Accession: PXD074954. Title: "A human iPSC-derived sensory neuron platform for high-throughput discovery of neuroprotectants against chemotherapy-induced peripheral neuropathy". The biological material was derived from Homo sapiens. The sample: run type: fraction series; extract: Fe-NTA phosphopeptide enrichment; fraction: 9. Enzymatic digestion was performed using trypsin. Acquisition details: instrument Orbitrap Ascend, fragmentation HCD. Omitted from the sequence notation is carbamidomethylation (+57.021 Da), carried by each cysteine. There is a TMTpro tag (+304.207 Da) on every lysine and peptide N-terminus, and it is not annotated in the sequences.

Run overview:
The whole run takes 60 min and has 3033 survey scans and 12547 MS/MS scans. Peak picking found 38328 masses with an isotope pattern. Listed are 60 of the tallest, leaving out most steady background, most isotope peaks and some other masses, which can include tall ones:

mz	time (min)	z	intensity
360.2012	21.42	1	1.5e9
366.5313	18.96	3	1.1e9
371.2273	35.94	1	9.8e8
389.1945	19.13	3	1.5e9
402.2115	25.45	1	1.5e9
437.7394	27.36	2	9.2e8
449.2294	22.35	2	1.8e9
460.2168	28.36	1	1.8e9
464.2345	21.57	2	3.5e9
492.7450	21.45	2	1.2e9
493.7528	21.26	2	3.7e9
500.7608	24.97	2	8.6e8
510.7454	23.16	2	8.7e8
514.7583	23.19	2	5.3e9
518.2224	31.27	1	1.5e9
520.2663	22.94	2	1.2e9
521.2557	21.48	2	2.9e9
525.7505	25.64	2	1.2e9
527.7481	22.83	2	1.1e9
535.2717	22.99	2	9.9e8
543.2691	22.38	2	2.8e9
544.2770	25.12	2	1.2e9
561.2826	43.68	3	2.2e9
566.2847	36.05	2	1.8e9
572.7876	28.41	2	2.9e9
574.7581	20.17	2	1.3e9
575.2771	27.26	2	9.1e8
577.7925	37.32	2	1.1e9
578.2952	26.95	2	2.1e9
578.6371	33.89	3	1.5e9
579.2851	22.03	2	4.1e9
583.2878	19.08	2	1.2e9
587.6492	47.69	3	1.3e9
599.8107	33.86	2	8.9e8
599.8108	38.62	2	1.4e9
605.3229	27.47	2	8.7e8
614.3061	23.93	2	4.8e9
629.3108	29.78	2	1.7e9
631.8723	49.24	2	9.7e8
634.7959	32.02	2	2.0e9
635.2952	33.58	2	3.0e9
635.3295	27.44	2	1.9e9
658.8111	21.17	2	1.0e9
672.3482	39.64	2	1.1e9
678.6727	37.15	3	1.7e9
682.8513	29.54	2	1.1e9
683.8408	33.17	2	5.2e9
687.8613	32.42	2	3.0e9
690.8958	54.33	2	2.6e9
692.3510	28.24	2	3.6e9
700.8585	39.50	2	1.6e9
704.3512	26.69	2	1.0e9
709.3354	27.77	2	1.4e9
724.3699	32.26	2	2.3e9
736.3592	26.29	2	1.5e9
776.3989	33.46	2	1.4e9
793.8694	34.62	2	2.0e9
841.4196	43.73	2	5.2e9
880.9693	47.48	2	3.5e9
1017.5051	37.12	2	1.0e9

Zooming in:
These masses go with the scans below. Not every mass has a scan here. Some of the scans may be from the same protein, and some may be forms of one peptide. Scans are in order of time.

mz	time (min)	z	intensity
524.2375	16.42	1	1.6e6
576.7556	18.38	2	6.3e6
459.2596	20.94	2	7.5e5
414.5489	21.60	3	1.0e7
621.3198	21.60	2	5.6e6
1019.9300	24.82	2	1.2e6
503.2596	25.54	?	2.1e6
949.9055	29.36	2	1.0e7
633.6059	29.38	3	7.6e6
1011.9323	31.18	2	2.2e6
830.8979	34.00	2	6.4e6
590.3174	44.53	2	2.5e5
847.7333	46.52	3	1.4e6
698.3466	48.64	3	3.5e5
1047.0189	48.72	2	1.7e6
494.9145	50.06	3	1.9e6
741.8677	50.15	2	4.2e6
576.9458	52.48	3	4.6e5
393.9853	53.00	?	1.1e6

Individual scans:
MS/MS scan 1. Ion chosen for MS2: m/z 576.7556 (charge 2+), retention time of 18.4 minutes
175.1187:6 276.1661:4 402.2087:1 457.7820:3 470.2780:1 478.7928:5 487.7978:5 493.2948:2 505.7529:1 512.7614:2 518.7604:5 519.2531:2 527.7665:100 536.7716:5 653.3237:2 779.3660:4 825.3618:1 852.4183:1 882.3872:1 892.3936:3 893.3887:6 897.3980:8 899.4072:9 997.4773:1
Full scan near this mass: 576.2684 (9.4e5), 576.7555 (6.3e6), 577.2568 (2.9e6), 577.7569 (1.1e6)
Marked peaks:
mz,ion
175.1187,y1
276.1661,y2
493.2948,b2
653.3237,b3
402.2087,y4-H3PO4
779.3660,b5-H3PO4
527.7665,prec-H3PO4^2+
Proposed peptide: STCGS[Phospho]TR
Certainty: 0.95

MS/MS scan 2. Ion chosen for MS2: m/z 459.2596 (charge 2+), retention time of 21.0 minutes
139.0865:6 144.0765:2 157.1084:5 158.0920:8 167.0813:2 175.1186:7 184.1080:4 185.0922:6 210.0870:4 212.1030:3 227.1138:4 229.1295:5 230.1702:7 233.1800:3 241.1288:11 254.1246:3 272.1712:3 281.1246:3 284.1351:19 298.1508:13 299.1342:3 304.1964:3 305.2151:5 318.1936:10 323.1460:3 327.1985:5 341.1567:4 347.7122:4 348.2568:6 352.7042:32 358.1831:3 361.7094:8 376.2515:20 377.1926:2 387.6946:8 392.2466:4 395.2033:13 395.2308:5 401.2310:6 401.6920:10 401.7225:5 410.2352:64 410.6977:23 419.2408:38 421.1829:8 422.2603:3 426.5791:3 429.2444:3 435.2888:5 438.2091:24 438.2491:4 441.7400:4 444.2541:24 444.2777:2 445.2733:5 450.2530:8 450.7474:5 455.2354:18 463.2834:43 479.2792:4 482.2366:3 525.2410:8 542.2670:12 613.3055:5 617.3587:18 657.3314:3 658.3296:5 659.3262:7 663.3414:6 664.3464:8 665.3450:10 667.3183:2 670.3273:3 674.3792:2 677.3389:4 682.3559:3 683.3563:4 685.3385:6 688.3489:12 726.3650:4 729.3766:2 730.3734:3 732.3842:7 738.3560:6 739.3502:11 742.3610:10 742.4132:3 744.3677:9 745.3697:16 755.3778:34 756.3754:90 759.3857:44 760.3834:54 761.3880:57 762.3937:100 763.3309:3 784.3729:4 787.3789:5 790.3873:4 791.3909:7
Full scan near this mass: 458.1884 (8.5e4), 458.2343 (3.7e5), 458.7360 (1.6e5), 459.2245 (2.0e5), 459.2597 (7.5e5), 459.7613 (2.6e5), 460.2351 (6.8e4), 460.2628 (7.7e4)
Marked peaks:
mz,ion
175.1186,y1
358.1831,y4
455.2354,y5
542.2670,y6
376.2515,b1
463.2834,b2
617.3587,b4
674.3792,b5
157.1084,y1-H2O
158.0920,y1-NH3
227.1138,y2-NH3
284.1351,y3-NH3
341.1567,y4-NH3
438.2091,y5-NH3
525.2410,y6-NH3
445.2733,b2-H2O
348.2568,a1
435.2888,a2
450.2530,prec-H2O^2+
450.7474,prec-NH3^2+
305.2151,cleaved tag
Proposed peptide: ASPGGS[Dehydrated]R
Certainty: 0.90

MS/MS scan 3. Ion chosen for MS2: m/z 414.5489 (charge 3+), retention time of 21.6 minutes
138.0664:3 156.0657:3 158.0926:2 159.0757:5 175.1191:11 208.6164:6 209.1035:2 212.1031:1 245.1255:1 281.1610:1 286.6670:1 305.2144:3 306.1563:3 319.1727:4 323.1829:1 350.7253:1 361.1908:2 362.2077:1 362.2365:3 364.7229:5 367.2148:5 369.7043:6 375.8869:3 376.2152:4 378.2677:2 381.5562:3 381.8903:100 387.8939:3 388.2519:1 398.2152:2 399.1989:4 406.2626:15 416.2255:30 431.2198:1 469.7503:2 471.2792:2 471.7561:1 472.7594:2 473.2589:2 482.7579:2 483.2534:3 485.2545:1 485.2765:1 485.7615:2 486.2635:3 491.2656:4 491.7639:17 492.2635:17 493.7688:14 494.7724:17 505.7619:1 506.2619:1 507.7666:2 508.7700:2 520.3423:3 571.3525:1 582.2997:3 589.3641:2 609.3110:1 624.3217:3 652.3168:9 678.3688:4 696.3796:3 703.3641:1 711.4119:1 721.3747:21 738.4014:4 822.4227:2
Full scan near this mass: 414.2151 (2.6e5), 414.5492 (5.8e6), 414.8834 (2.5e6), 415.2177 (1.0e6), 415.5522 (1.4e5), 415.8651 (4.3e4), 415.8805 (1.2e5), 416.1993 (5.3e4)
Marked peaks:
mz,ion
175.1191,y1
319.1727,y3
416.2255,y4
208.6164,y4^2+
286.6670,y5^2+
406.2626,b1
158.0926,y1-NH3
245.1255,y2-NH3
398.2152,y4-H2O
399.1989,y4-NH3
738.4014,y7-H3PO4
369.7043,y7-H3PO4^2+
364.7229,b4-H3PO4^2+
485.2765,b7-H3PO4^2+
378.2677,a1
381.8903,prec-H3PO4^3+
305.2144,cleaved tag
Proposed peptide: TPS[Phospho]RPGSR
Certainty: 0.98

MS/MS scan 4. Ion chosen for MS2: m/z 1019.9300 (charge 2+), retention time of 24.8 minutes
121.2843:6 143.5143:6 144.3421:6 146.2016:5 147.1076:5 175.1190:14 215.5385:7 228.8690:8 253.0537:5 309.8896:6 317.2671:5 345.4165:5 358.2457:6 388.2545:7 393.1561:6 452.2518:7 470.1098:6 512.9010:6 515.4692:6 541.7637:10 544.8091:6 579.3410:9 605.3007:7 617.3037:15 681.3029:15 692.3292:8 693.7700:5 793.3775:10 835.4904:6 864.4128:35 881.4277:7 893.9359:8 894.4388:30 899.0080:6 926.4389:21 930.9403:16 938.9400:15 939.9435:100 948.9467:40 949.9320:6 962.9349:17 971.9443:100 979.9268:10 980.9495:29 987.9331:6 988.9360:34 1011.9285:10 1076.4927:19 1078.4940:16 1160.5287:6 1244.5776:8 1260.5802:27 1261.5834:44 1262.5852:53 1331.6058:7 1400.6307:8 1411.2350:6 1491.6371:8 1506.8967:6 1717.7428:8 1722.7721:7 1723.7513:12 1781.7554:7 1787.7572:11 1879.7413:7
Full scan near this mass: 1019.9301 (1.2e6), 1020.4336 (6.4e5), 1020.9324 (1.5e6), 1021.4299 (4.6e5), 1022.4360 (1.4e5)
Marked peaks:
mz,ion
175.1190,y1
605.3007,y6
692.3292,y7
793.3775,y8
864.4128,y9
1076.4927,y11
1260.5802,y13
452.2518,b1
681.3029,b3-H3PO4
987.9331,prec-CH4SO^2+
Proposed peptide: M[Oxidation]CS[Phospho]PSPDATSGTGSQR
Certainty: 0.90

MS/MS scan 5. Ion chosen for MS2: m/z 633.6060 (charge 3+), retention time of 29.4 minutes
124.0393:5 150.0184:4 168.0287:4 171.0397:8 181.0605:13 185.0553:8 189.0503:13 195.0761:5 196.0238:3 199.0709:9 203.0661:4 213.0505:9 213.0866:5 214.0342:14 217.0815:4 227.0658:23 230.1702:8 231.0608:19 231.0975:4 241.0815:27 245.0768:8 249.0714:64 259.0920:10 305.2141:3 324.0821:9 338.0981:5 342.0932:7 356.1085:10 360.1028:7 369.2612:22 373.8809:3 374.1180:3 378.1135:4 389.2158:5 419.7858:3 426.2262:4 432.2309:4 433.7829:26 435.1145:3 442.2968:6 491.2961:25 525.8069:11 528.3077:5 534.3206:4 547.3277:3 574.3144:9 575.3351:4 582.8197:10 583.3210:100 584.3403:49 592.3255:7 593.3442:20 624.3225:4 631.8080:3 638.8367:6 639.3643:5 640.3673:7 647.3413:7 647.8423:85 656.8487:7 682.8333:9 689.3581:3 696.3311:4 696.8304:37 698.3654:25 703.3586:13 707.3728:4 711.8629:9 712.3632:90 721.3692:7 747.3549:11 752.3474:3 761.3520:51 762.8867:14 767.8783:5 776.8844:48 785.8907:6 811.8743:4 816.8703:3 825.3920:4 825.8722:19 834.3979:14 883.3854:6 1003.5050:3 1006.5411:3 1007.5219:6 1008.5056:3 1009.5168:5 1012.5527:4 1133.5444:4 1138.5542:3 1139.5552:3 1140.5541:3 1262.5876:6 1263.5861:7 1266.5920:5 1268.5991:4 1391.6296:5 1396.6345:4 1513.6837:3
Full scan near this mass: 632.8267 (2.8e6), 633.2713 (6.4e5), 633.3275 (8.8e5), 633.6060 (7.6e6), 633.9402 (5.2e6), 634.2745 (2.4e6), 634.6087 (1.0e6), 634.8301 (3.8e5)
Marked peaks:
mz,ion
249.0714,y2
378.1135,y3
369.2612,b1^2+
433.7829,b2^2+
491.2961,b3^2+
696.8304,b6^2+
761.3520,b7^2+
825.8722,b8^2+
883.3854,b9^2+
231.0608,y2-H2O
360.1028,y3-H2O
525.8069,b4-H3PO4^2+
583.3210,b5-H3PO4^2+
647.8423,b6-H3PO4^2+
712.3632,b7-H3PO4^2+
752.3474,b7-H2O^2+
776.8844,b8-H3PO4^2+
816.8703,b8-H2O^2+
834.3979,b9-H3PO4^2+
217.0815,int(ED-CO)
227.0658,int(ED-H2O)
231.0975,int(EE-CO)
241.0815,int(EE-H2O)
245.0768,int(ED)
259.0920,int(EE)
356.1085,int(DEE-H2O)
374.1180,int(DEE)
305.2141,cleaved tag
Proposed peptide: KEDS[Phospho]DEEEDD
Certainty: 0.99

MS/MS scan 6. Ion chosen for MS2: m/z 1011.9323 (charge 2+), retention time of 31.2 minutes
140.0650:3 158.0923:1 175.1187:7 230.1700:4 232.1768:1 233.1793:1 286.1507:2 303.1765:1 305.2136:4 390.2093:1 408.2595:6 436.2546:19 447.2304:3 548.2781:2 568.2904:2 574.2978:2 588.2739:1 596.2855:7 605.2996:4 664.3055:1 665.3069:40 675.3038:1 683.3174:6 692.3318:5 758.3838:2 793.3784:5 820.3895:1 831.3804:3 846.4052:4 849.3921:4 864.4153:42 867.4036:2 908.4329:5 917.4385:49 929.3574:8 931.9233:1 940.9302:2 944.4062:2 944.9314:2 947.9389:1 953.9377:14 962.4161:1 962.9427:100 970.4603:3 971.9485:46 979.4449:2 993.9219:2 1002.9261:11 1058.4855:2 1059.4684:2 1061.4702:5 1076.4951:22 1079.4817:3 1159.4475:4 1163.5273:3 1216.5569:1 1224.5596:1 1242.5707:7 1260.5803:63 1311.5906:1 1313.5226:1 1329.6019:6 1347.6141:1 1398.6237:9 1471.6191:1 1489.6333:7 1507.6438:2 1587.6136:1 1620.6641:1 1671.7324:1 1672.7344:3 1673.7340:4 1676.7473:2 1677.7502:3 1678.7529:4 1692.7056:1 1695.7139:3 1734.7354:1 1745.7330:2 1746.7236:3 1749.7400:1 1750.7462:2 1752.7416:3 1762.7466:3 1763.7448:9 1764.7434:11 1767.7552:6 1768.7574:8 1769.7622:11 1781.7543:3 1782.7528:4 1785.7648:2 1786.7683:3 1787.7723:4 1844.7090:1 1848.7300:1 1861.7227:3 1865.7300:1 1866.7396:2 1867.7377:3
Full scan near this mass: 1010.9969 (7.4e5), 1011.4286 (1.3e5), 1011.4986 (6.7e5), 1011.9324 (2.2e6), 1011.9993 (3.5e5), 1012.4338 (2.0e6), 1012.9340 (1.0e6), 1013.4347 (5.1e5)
Against scan 4, the neutral mass is about 16.00 Da lighter. The peaks in common include that scan's y1, y6, y7, y8, y9, y11 and y13. Moved by the same mass: scan 4's b1 to 436.2546.
Marked peaks:
mz,ion
175.1187,y1
303.1765,y2
390.2093,y3
447.2304,y4
548.2781,y5
605.2996,y6
692.3318,y7
793.3784,y8
864.4153,y9
979.4449,y10
1076.4951,y11
1163.5273,y12
1260.5803,y13
1587.6136,y15
436.2546,b1
596.2855,b2
1159.4475,b7
1848.7300,b15
158.0923,y1-NH3
286.1507,y2-NH3
588.2739,y6-NH3
675.3038,y7-NH3
846.4052,y9-H2O
962.4161,y10-NH3
1058.4855,y11-H2O
1059.4684,y11-NH3
1242.5707,y13-H2O
1329.6019,y14-H3PO4
1489.6333,y15-H3PO4
665.3069,b3-H3PO4
849.3921,b5-H3PO4
929.3574,b5-H2O
1061.4702,b7-H3PO4
1313.5226,b9-H2O
408.2595,a1
568.2904,a2
962.9427,prec-H3PO4^2+
1002.9261,prec-H2O^2+
305.2136,cleaved tag
Proposed peptide: MCS[Phospho]PSPDATSGTGSQR
Certainty: 0.99

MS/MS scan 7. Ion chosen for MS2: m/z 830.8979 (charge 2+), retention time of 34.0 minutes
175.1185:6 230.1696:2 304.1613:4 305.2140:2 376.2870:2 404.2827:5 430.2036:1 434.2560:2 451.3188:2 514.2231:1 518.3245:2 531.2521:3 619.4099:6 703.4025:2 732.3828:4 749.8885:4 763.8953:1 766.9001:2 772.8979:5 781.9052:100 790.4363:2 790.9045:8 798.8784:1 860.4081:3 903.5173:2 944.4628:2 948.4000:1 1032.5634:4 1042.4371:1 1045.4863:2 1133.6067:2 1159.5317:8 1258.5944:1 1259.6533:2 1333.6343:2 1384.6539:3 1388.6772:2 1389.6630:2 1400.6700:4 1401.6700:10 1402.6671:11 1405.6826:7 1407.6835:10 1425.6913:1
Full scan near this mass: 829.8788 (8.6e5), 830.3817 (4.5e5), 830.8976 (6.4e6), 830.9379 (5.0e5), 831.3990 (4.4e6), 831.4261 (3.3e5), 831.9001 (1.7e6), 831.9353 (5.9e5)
Marked peaks:
mz,ion
175.1185,y1
304.1613,y2
404.2827,b1
518.3245,b2
703.4025,b4
790.4363,b5
903.5173,b6
1032.5634,b7
1133.6067,b8
430.2036,y4-H3PO4
531.2521,y5-H3PO4
860.4081,y8-H3PO4
1045.4863,y10-H3PO4
1159.5317,y11-H3PO4
1259.6533,b10-H3PO4
376.2870,a1
781.9052,prec-H3PO4^2+
305.2140,cleaved tag
Proposed peptide: VNGQSLETGS[Phospho]ER
Certainty: 0.98

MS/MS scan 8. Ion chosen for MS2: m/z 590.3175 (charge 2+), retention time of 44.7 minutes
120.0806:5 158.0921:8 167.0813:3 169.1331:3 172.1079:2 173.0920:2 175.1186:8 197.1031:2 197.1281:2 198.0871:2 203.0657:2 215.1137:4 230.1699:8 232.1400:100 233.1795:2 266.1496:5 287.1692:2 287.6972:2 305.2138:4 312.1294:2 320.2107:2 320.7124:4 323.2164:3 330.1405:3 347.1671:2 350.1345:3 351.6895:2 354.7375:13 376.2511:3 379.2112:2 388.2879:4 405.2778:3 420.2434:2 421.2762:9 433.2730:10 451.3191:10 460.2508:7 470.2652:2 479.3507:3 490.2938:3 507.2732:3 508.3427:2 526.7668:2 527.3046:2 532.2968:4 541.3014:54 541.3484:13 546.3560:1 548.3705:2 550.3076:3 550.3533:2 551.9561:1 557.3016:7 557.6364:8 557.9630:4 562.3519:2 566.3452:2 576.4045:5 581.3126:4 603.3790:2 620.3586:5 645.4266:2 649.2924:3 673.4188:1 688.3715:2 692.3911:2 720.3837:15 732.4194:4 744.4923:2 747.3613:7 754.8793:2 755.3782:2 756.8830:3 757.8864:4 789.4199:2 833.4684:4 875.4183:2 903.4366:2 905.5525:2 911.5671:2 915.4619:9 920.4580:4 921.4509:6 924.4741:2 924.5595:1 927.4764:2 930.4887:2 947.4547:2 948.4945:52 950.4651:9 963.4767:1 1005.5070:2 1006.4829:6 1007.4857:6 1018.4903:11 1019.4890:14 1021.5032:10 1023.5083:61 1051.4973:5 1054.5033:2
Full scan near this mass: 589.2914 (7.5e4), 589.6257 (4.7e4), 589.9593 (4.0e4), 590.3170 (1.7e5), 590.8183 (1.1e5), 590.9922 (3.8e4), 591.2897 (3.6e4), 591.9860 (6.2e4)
Marked peaks:
mz,ion
175.1186,y1
232.1400,y2
347.1671,y3
460.2508,y4
747.3613,y7
433.2730,b1
490.2938,b2
720.3837,b4
833.4684,b5
948.4945,b6
1005.5070,b7
158.0921,y1-NH3
215.1137,y2-NH3
330.1405,y3-NH3
930.4887,b6-H2O
405.2778,a1
692.3911,a4
581.3126,prec-H2O^2+
305.2138,cleaved tag
Proposed peptide: QGTEIDGR
Certainty: 0.99

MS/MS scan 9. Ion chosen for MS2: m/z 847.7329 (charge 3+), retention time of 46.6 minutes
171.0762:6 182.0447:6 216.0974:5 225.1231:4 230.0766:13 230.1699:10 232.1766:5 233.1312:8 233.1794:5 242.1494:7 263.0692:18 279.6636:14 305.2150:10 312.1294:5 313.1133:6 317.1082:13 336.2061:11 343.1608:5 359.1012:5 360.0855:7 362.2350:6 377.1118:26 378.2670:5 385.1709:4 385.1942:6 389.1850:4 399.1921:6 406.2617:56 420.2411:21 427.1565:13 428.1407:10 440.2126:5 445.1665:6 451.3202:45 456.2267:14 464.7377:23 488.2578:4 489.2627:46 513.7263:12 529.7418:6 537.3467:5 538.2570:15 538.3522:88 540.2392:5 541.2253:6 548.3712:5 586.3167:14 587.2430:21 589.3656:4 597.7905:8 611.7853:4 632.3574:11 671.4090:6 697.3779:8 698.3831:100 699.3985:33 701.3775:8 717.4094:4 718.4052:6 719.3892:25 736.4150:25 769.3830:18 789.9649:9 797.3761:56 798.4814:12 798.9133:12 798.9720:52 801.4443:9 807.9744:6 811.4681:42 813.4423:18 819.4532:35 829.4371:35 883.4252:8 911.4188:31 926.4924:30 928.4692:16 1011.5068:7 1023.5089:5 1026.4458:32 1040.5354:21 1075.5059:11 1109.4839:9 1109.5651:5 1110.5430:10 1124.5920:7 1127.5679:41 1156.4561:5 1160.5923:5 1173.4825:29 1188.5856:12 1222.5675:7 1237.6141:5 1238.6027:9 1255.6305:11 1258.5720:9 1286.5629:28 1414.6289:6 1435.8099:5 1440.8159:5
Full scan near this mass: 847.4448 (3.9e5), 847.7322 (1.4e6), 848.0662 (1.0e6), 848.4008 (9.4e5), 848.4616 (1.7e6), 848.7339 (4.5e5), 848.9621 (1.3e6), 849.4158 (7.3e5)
Marked peaks:
mz,ion
451.3202,y1
538.3522,y2
698.3831,y3
811.4681,y4
926.4924,y5
1040.5354,y6
1127.5679,y7
1255.6305,y8
420.2411,b1
587.2430,b2
797.3761,b4
911.4188,b5
1026.4458,b6
1173.4825,b7
1286.5629,b8
1414.6289,b9
1023.5089,y6-NH3
1109.5651,y7-H2O
1110.5430,y7-NH3
1237.6141,y8-H2O
1238.6027,y8-NH3
489.2627,b2-H3PO4
586.3167,b3-H3PO4
699.3985,b4-H3PO4
813.4423,b5-H3PO4
928.4692,b6-H3PO4
1075.5059,b7-H3PO4
1109.4839,b7-CH4SO
1156.4561,b7-NH3
1188.5856,b8-H3PO4
1222.5675,b8-CH4SO
769.3830,a4
883.4252,a5
1258.5720,a8
216.0974,int(QS)
230.0766,int(ND)
242.1494,int(IQ)
263.0692,int(DM[Oxidation])
317.1082,int(SND)
343.1608,int(LND)
377.1118,int(NDM[Oxidation])
389.1850,int(M[Oxidation]IQ)
440.2126,int(PLND)
445.1665,int(QSND)
305.2150,cleaved tag
Proposed peptide: DS[Phospho]PLNDM[Oxidation]IQSNDLCSK
Certainty: 0.99

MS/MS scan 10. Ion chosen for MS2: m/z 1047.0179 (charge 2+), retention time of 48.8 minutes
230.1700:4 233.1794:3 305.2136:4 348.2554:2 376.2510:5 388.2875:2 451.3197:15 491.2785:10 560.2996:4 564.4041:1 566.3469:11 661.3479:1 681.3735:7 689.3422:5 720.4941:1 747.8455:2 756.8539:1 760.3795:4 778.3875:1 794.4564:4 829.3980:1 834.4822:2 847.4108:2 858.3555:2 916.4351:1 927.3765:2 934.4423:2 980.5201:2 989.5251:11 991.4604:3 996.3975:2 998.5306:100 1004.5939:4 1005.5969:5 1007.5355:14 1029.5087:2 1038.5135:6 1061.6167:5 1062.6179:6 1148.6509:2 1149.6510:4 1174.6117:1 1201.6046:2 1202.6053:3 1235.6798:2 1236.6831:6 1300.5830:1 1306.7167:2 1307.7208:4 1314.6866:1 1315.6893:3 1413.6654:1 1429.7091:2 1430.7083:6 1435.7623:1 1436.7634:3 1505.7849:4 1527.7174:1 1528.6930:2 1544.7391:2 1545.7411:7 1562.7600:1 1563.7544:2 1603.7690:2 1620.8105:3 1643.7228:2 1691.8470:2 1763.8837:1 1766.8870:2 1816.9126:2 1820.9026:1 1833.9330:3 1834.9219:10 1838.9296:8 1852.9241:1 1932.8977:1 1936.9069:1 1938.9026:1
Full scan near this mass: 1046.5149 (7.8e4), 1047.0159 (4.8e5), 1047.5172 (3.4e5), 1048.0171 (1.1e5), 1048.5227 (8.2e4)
Marked peaks:
mz,ion
451.3197,y1
566.3469,y2
681.3735,y3
794.4564,y4
1004.5939,y6
1061.6167,y7
1148.6509,y8
1235.6798,y9
1306.7167,y10
1435.7623,y11
376.2510,b1
491.2785,b2
858.3555,b5
560.2996,b3-H3PO4
689.3422,b4-H3PO4
760.3795,b5-H3PO4
847.4108,b6-H3PO4
927.3765,b6-H2O
934.4423,b7-H3PO4
991.4604,b8-H3PO4
1201.6046,b10-H3PO4
1314.6866,b11-H3PO4
1429.7091,b12-H3PO4
1544.7391,b13-H3PO4
348.2554,a1
1038.5135,prec-NH3^2+
305.2136,cleaved tag
1005.5969,y6 isotope
1062.6179,y7 isotope
Proposed peptide: ADS[Phospho]EASSGPLLDDK
Certainty: 0.99

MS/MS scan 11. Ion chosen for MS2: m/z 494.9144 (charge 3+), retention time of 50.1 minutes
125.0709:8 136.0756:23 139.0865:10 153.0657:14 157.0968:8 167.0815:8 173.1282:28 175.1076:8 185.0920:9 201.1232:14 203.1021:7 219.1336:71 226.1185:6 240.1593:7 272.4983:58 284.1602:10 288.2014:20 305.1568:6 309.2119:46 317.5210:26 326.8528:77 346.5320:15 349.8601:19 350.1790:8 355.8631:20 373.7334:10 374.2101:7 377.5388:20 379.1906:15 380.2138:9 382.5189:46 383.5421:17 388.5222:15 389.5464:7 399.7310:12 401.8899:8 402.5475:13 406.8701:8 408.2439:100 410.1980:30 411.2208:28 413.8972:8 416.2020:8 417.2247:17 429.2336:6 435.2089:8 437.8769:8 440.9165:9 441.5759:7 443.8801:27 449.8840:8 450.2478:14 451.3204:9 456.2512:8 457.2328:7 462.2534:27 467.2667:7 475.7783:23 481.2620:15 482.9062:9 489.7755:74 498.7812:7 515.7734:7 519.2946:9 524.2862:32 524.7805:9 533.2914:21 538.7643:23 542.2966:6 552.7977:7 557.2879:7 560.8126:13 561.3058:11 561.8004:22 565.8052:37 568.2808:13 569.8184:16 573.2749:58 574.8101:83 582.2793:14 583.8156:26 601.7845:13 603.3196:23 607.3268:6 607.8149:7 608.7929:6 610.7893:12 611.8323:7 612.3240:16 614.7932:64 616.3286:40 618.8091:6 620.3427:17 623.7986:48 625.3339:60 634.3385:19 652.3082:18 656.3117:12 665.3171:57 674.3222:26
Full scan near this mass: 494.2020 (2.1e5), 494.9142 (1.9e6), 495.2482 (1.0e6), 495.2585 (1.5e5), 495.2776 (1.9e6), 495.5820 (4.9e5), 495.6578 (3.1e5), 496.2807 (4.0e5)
Marked peaks:
mz,ion
219.1336,y2
309.2119,b2^2+
373.7334,b3^2+
457.2328,b4^2+
538.7643,b5^2+
582.2793,b6^2+
201.1232,y2-H2O
408.2439,b4-H3PO4^2+
489.7755,b5-H3PO4^2+
533.2914,b6-H3PO4^2+
573.2749,b6-H2O^2+
583.8156,b7-H3PO4^2+
623.7986,b7-H2O^2+
634.3385,b8-H3PO4^2+
674.3222,b8-H2O^2+
462.2534,prec-H3PO4^3+
136.0756,imm Y
Proposed peptide: RRES[Phospho]YSTTV
Certainty: 0.99

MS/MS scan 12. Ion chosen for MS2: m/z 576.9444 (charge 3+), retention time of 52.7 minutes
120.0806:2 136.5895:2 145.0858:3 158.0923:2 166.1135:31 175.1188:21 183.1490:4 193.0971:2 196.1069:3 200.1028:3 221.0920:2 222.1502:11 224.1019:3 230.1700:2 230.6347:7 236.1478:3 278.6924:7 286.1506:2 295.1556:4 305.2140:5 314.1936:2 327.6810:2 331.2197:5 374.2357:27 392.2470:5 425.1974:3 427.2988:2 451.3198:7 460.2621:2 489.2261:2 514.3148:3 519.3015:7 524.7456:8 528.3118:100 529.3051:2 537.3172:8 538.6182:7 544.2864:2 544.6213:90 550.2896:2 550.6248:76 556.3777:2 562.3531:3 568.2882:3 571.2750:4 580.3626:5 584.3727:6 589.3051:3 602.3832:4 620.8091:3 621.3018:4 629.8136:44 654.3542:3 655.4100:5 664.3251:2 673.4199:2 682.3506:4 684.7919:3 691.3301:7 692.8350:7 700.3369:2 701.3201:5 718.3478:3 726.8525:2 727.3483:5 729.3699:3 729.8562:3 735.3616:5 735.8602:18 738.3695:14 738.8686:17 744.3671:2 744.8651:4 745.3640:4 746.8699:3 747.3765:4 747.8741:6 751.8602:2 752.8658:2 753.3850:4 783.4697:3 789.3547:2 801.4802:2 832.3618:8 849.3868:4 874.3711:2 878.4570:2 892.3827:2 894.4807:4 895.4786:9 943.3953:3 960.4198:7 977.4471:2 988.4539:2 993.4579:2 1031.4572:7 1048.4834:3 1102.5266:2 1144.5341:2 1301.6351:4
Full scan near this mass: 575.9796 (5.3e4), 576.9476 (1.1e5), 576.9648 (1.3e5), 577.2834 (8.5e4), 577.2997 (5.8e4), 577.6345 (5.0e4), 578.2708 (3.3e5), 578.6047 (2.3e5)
Marked peaks:
mz,ion
175.1188,y1
331.2197,y2
166.1135,y2^2+
460.2621,y3
230.6347,y3^2+
589.3051,y4
295.1556,y4^2+
654.3542,b2
158.0923,y1-NH3
314.1936,y2-NH3
286.1506,y4-H2O^2+
544.2864,prec-H3PO4^3+
305.2140,cleaved tag
Proposed peptide: YWRYS[Phospho]EERR
Certainty: 0.70
Alternatives: YWRY[Phospho]SEERR (0.20)
The site of the modification is ambiguous.

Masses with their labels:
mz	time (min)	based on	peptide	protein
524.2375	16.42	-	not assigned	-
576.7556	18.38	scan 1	STCGS[Phospho]TR	SRGAP3
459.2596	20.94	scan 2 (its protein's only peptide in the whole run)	ASPGGS[Dehydrated]R	NSMF (rests on one peptide)
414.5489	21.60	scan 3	TPS[Phospho]RPGSR	DST
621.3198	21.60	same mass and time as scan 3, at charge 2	TPS[Phospho]RPGSR	DST
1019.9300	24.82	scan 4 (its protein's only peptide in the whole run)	M[Oxidation]CS[Phospho]PSPDATSGTGSQR	CEP78 (rests on one peptide)
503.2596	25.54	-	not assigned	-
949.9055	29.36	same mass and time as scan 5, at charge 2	KEDS[Phospho]DEEEDD	NCL
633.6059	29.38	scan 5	KEDS[Phospho]DEEEDD	NCL
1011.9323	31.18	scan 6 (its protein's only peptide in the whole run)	MCS[Phospho]PSPDATSGTGSQR	CEP78 (rests on one peptide)
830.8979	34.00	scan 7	VNGQSLETGS[Phospho]ER	DST
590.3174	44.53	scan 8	QGTEIDGR	NCL
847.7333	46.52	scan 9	DS[Phospho]PLNDM[Oxidation]IQSNDLCSK	DST
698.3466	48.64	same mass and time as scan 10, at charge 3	ADS[Phospho]EASSGPLLDDK	SRGAP3
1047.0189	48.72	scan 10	ADS[Phospho]EASSGPLLDDK	SRGAP3
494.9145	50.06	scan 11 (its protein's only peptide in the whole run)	RRES[Phospho]YSTTV	EVI5 (rests on one peptide)
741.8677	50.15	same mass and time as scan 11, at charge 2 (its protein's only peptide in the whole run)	RRES[Phospho]YSTTV	EVI5 (rests on one peptide)
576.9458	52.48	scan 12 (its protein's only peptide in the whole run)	YWRYS[Phospho]EERR (site uncertain)	MMP24 (rests on one peptide)
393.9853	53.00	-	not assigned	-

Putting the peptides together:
- Scans 1 and 10: 2 peptides of SLIT-ROBO Rho GTPase-activating protein 3 (SRGAP3, O43295). These scans cover residues 815-828 and 939-945 of its 1099 residues.
- Scans 3, 7 and 9: 3 peptides of Dystonin (DST, Q03001). These scans cover residues 2505-2516, 3024-3039 and 7488-7495 of its 7570 residues.
- Scans 5 and 8: 2 peptides of Nucleolin (NCL, P19338). These scans cover residues 142-151 and 450-457 of its 710 residues.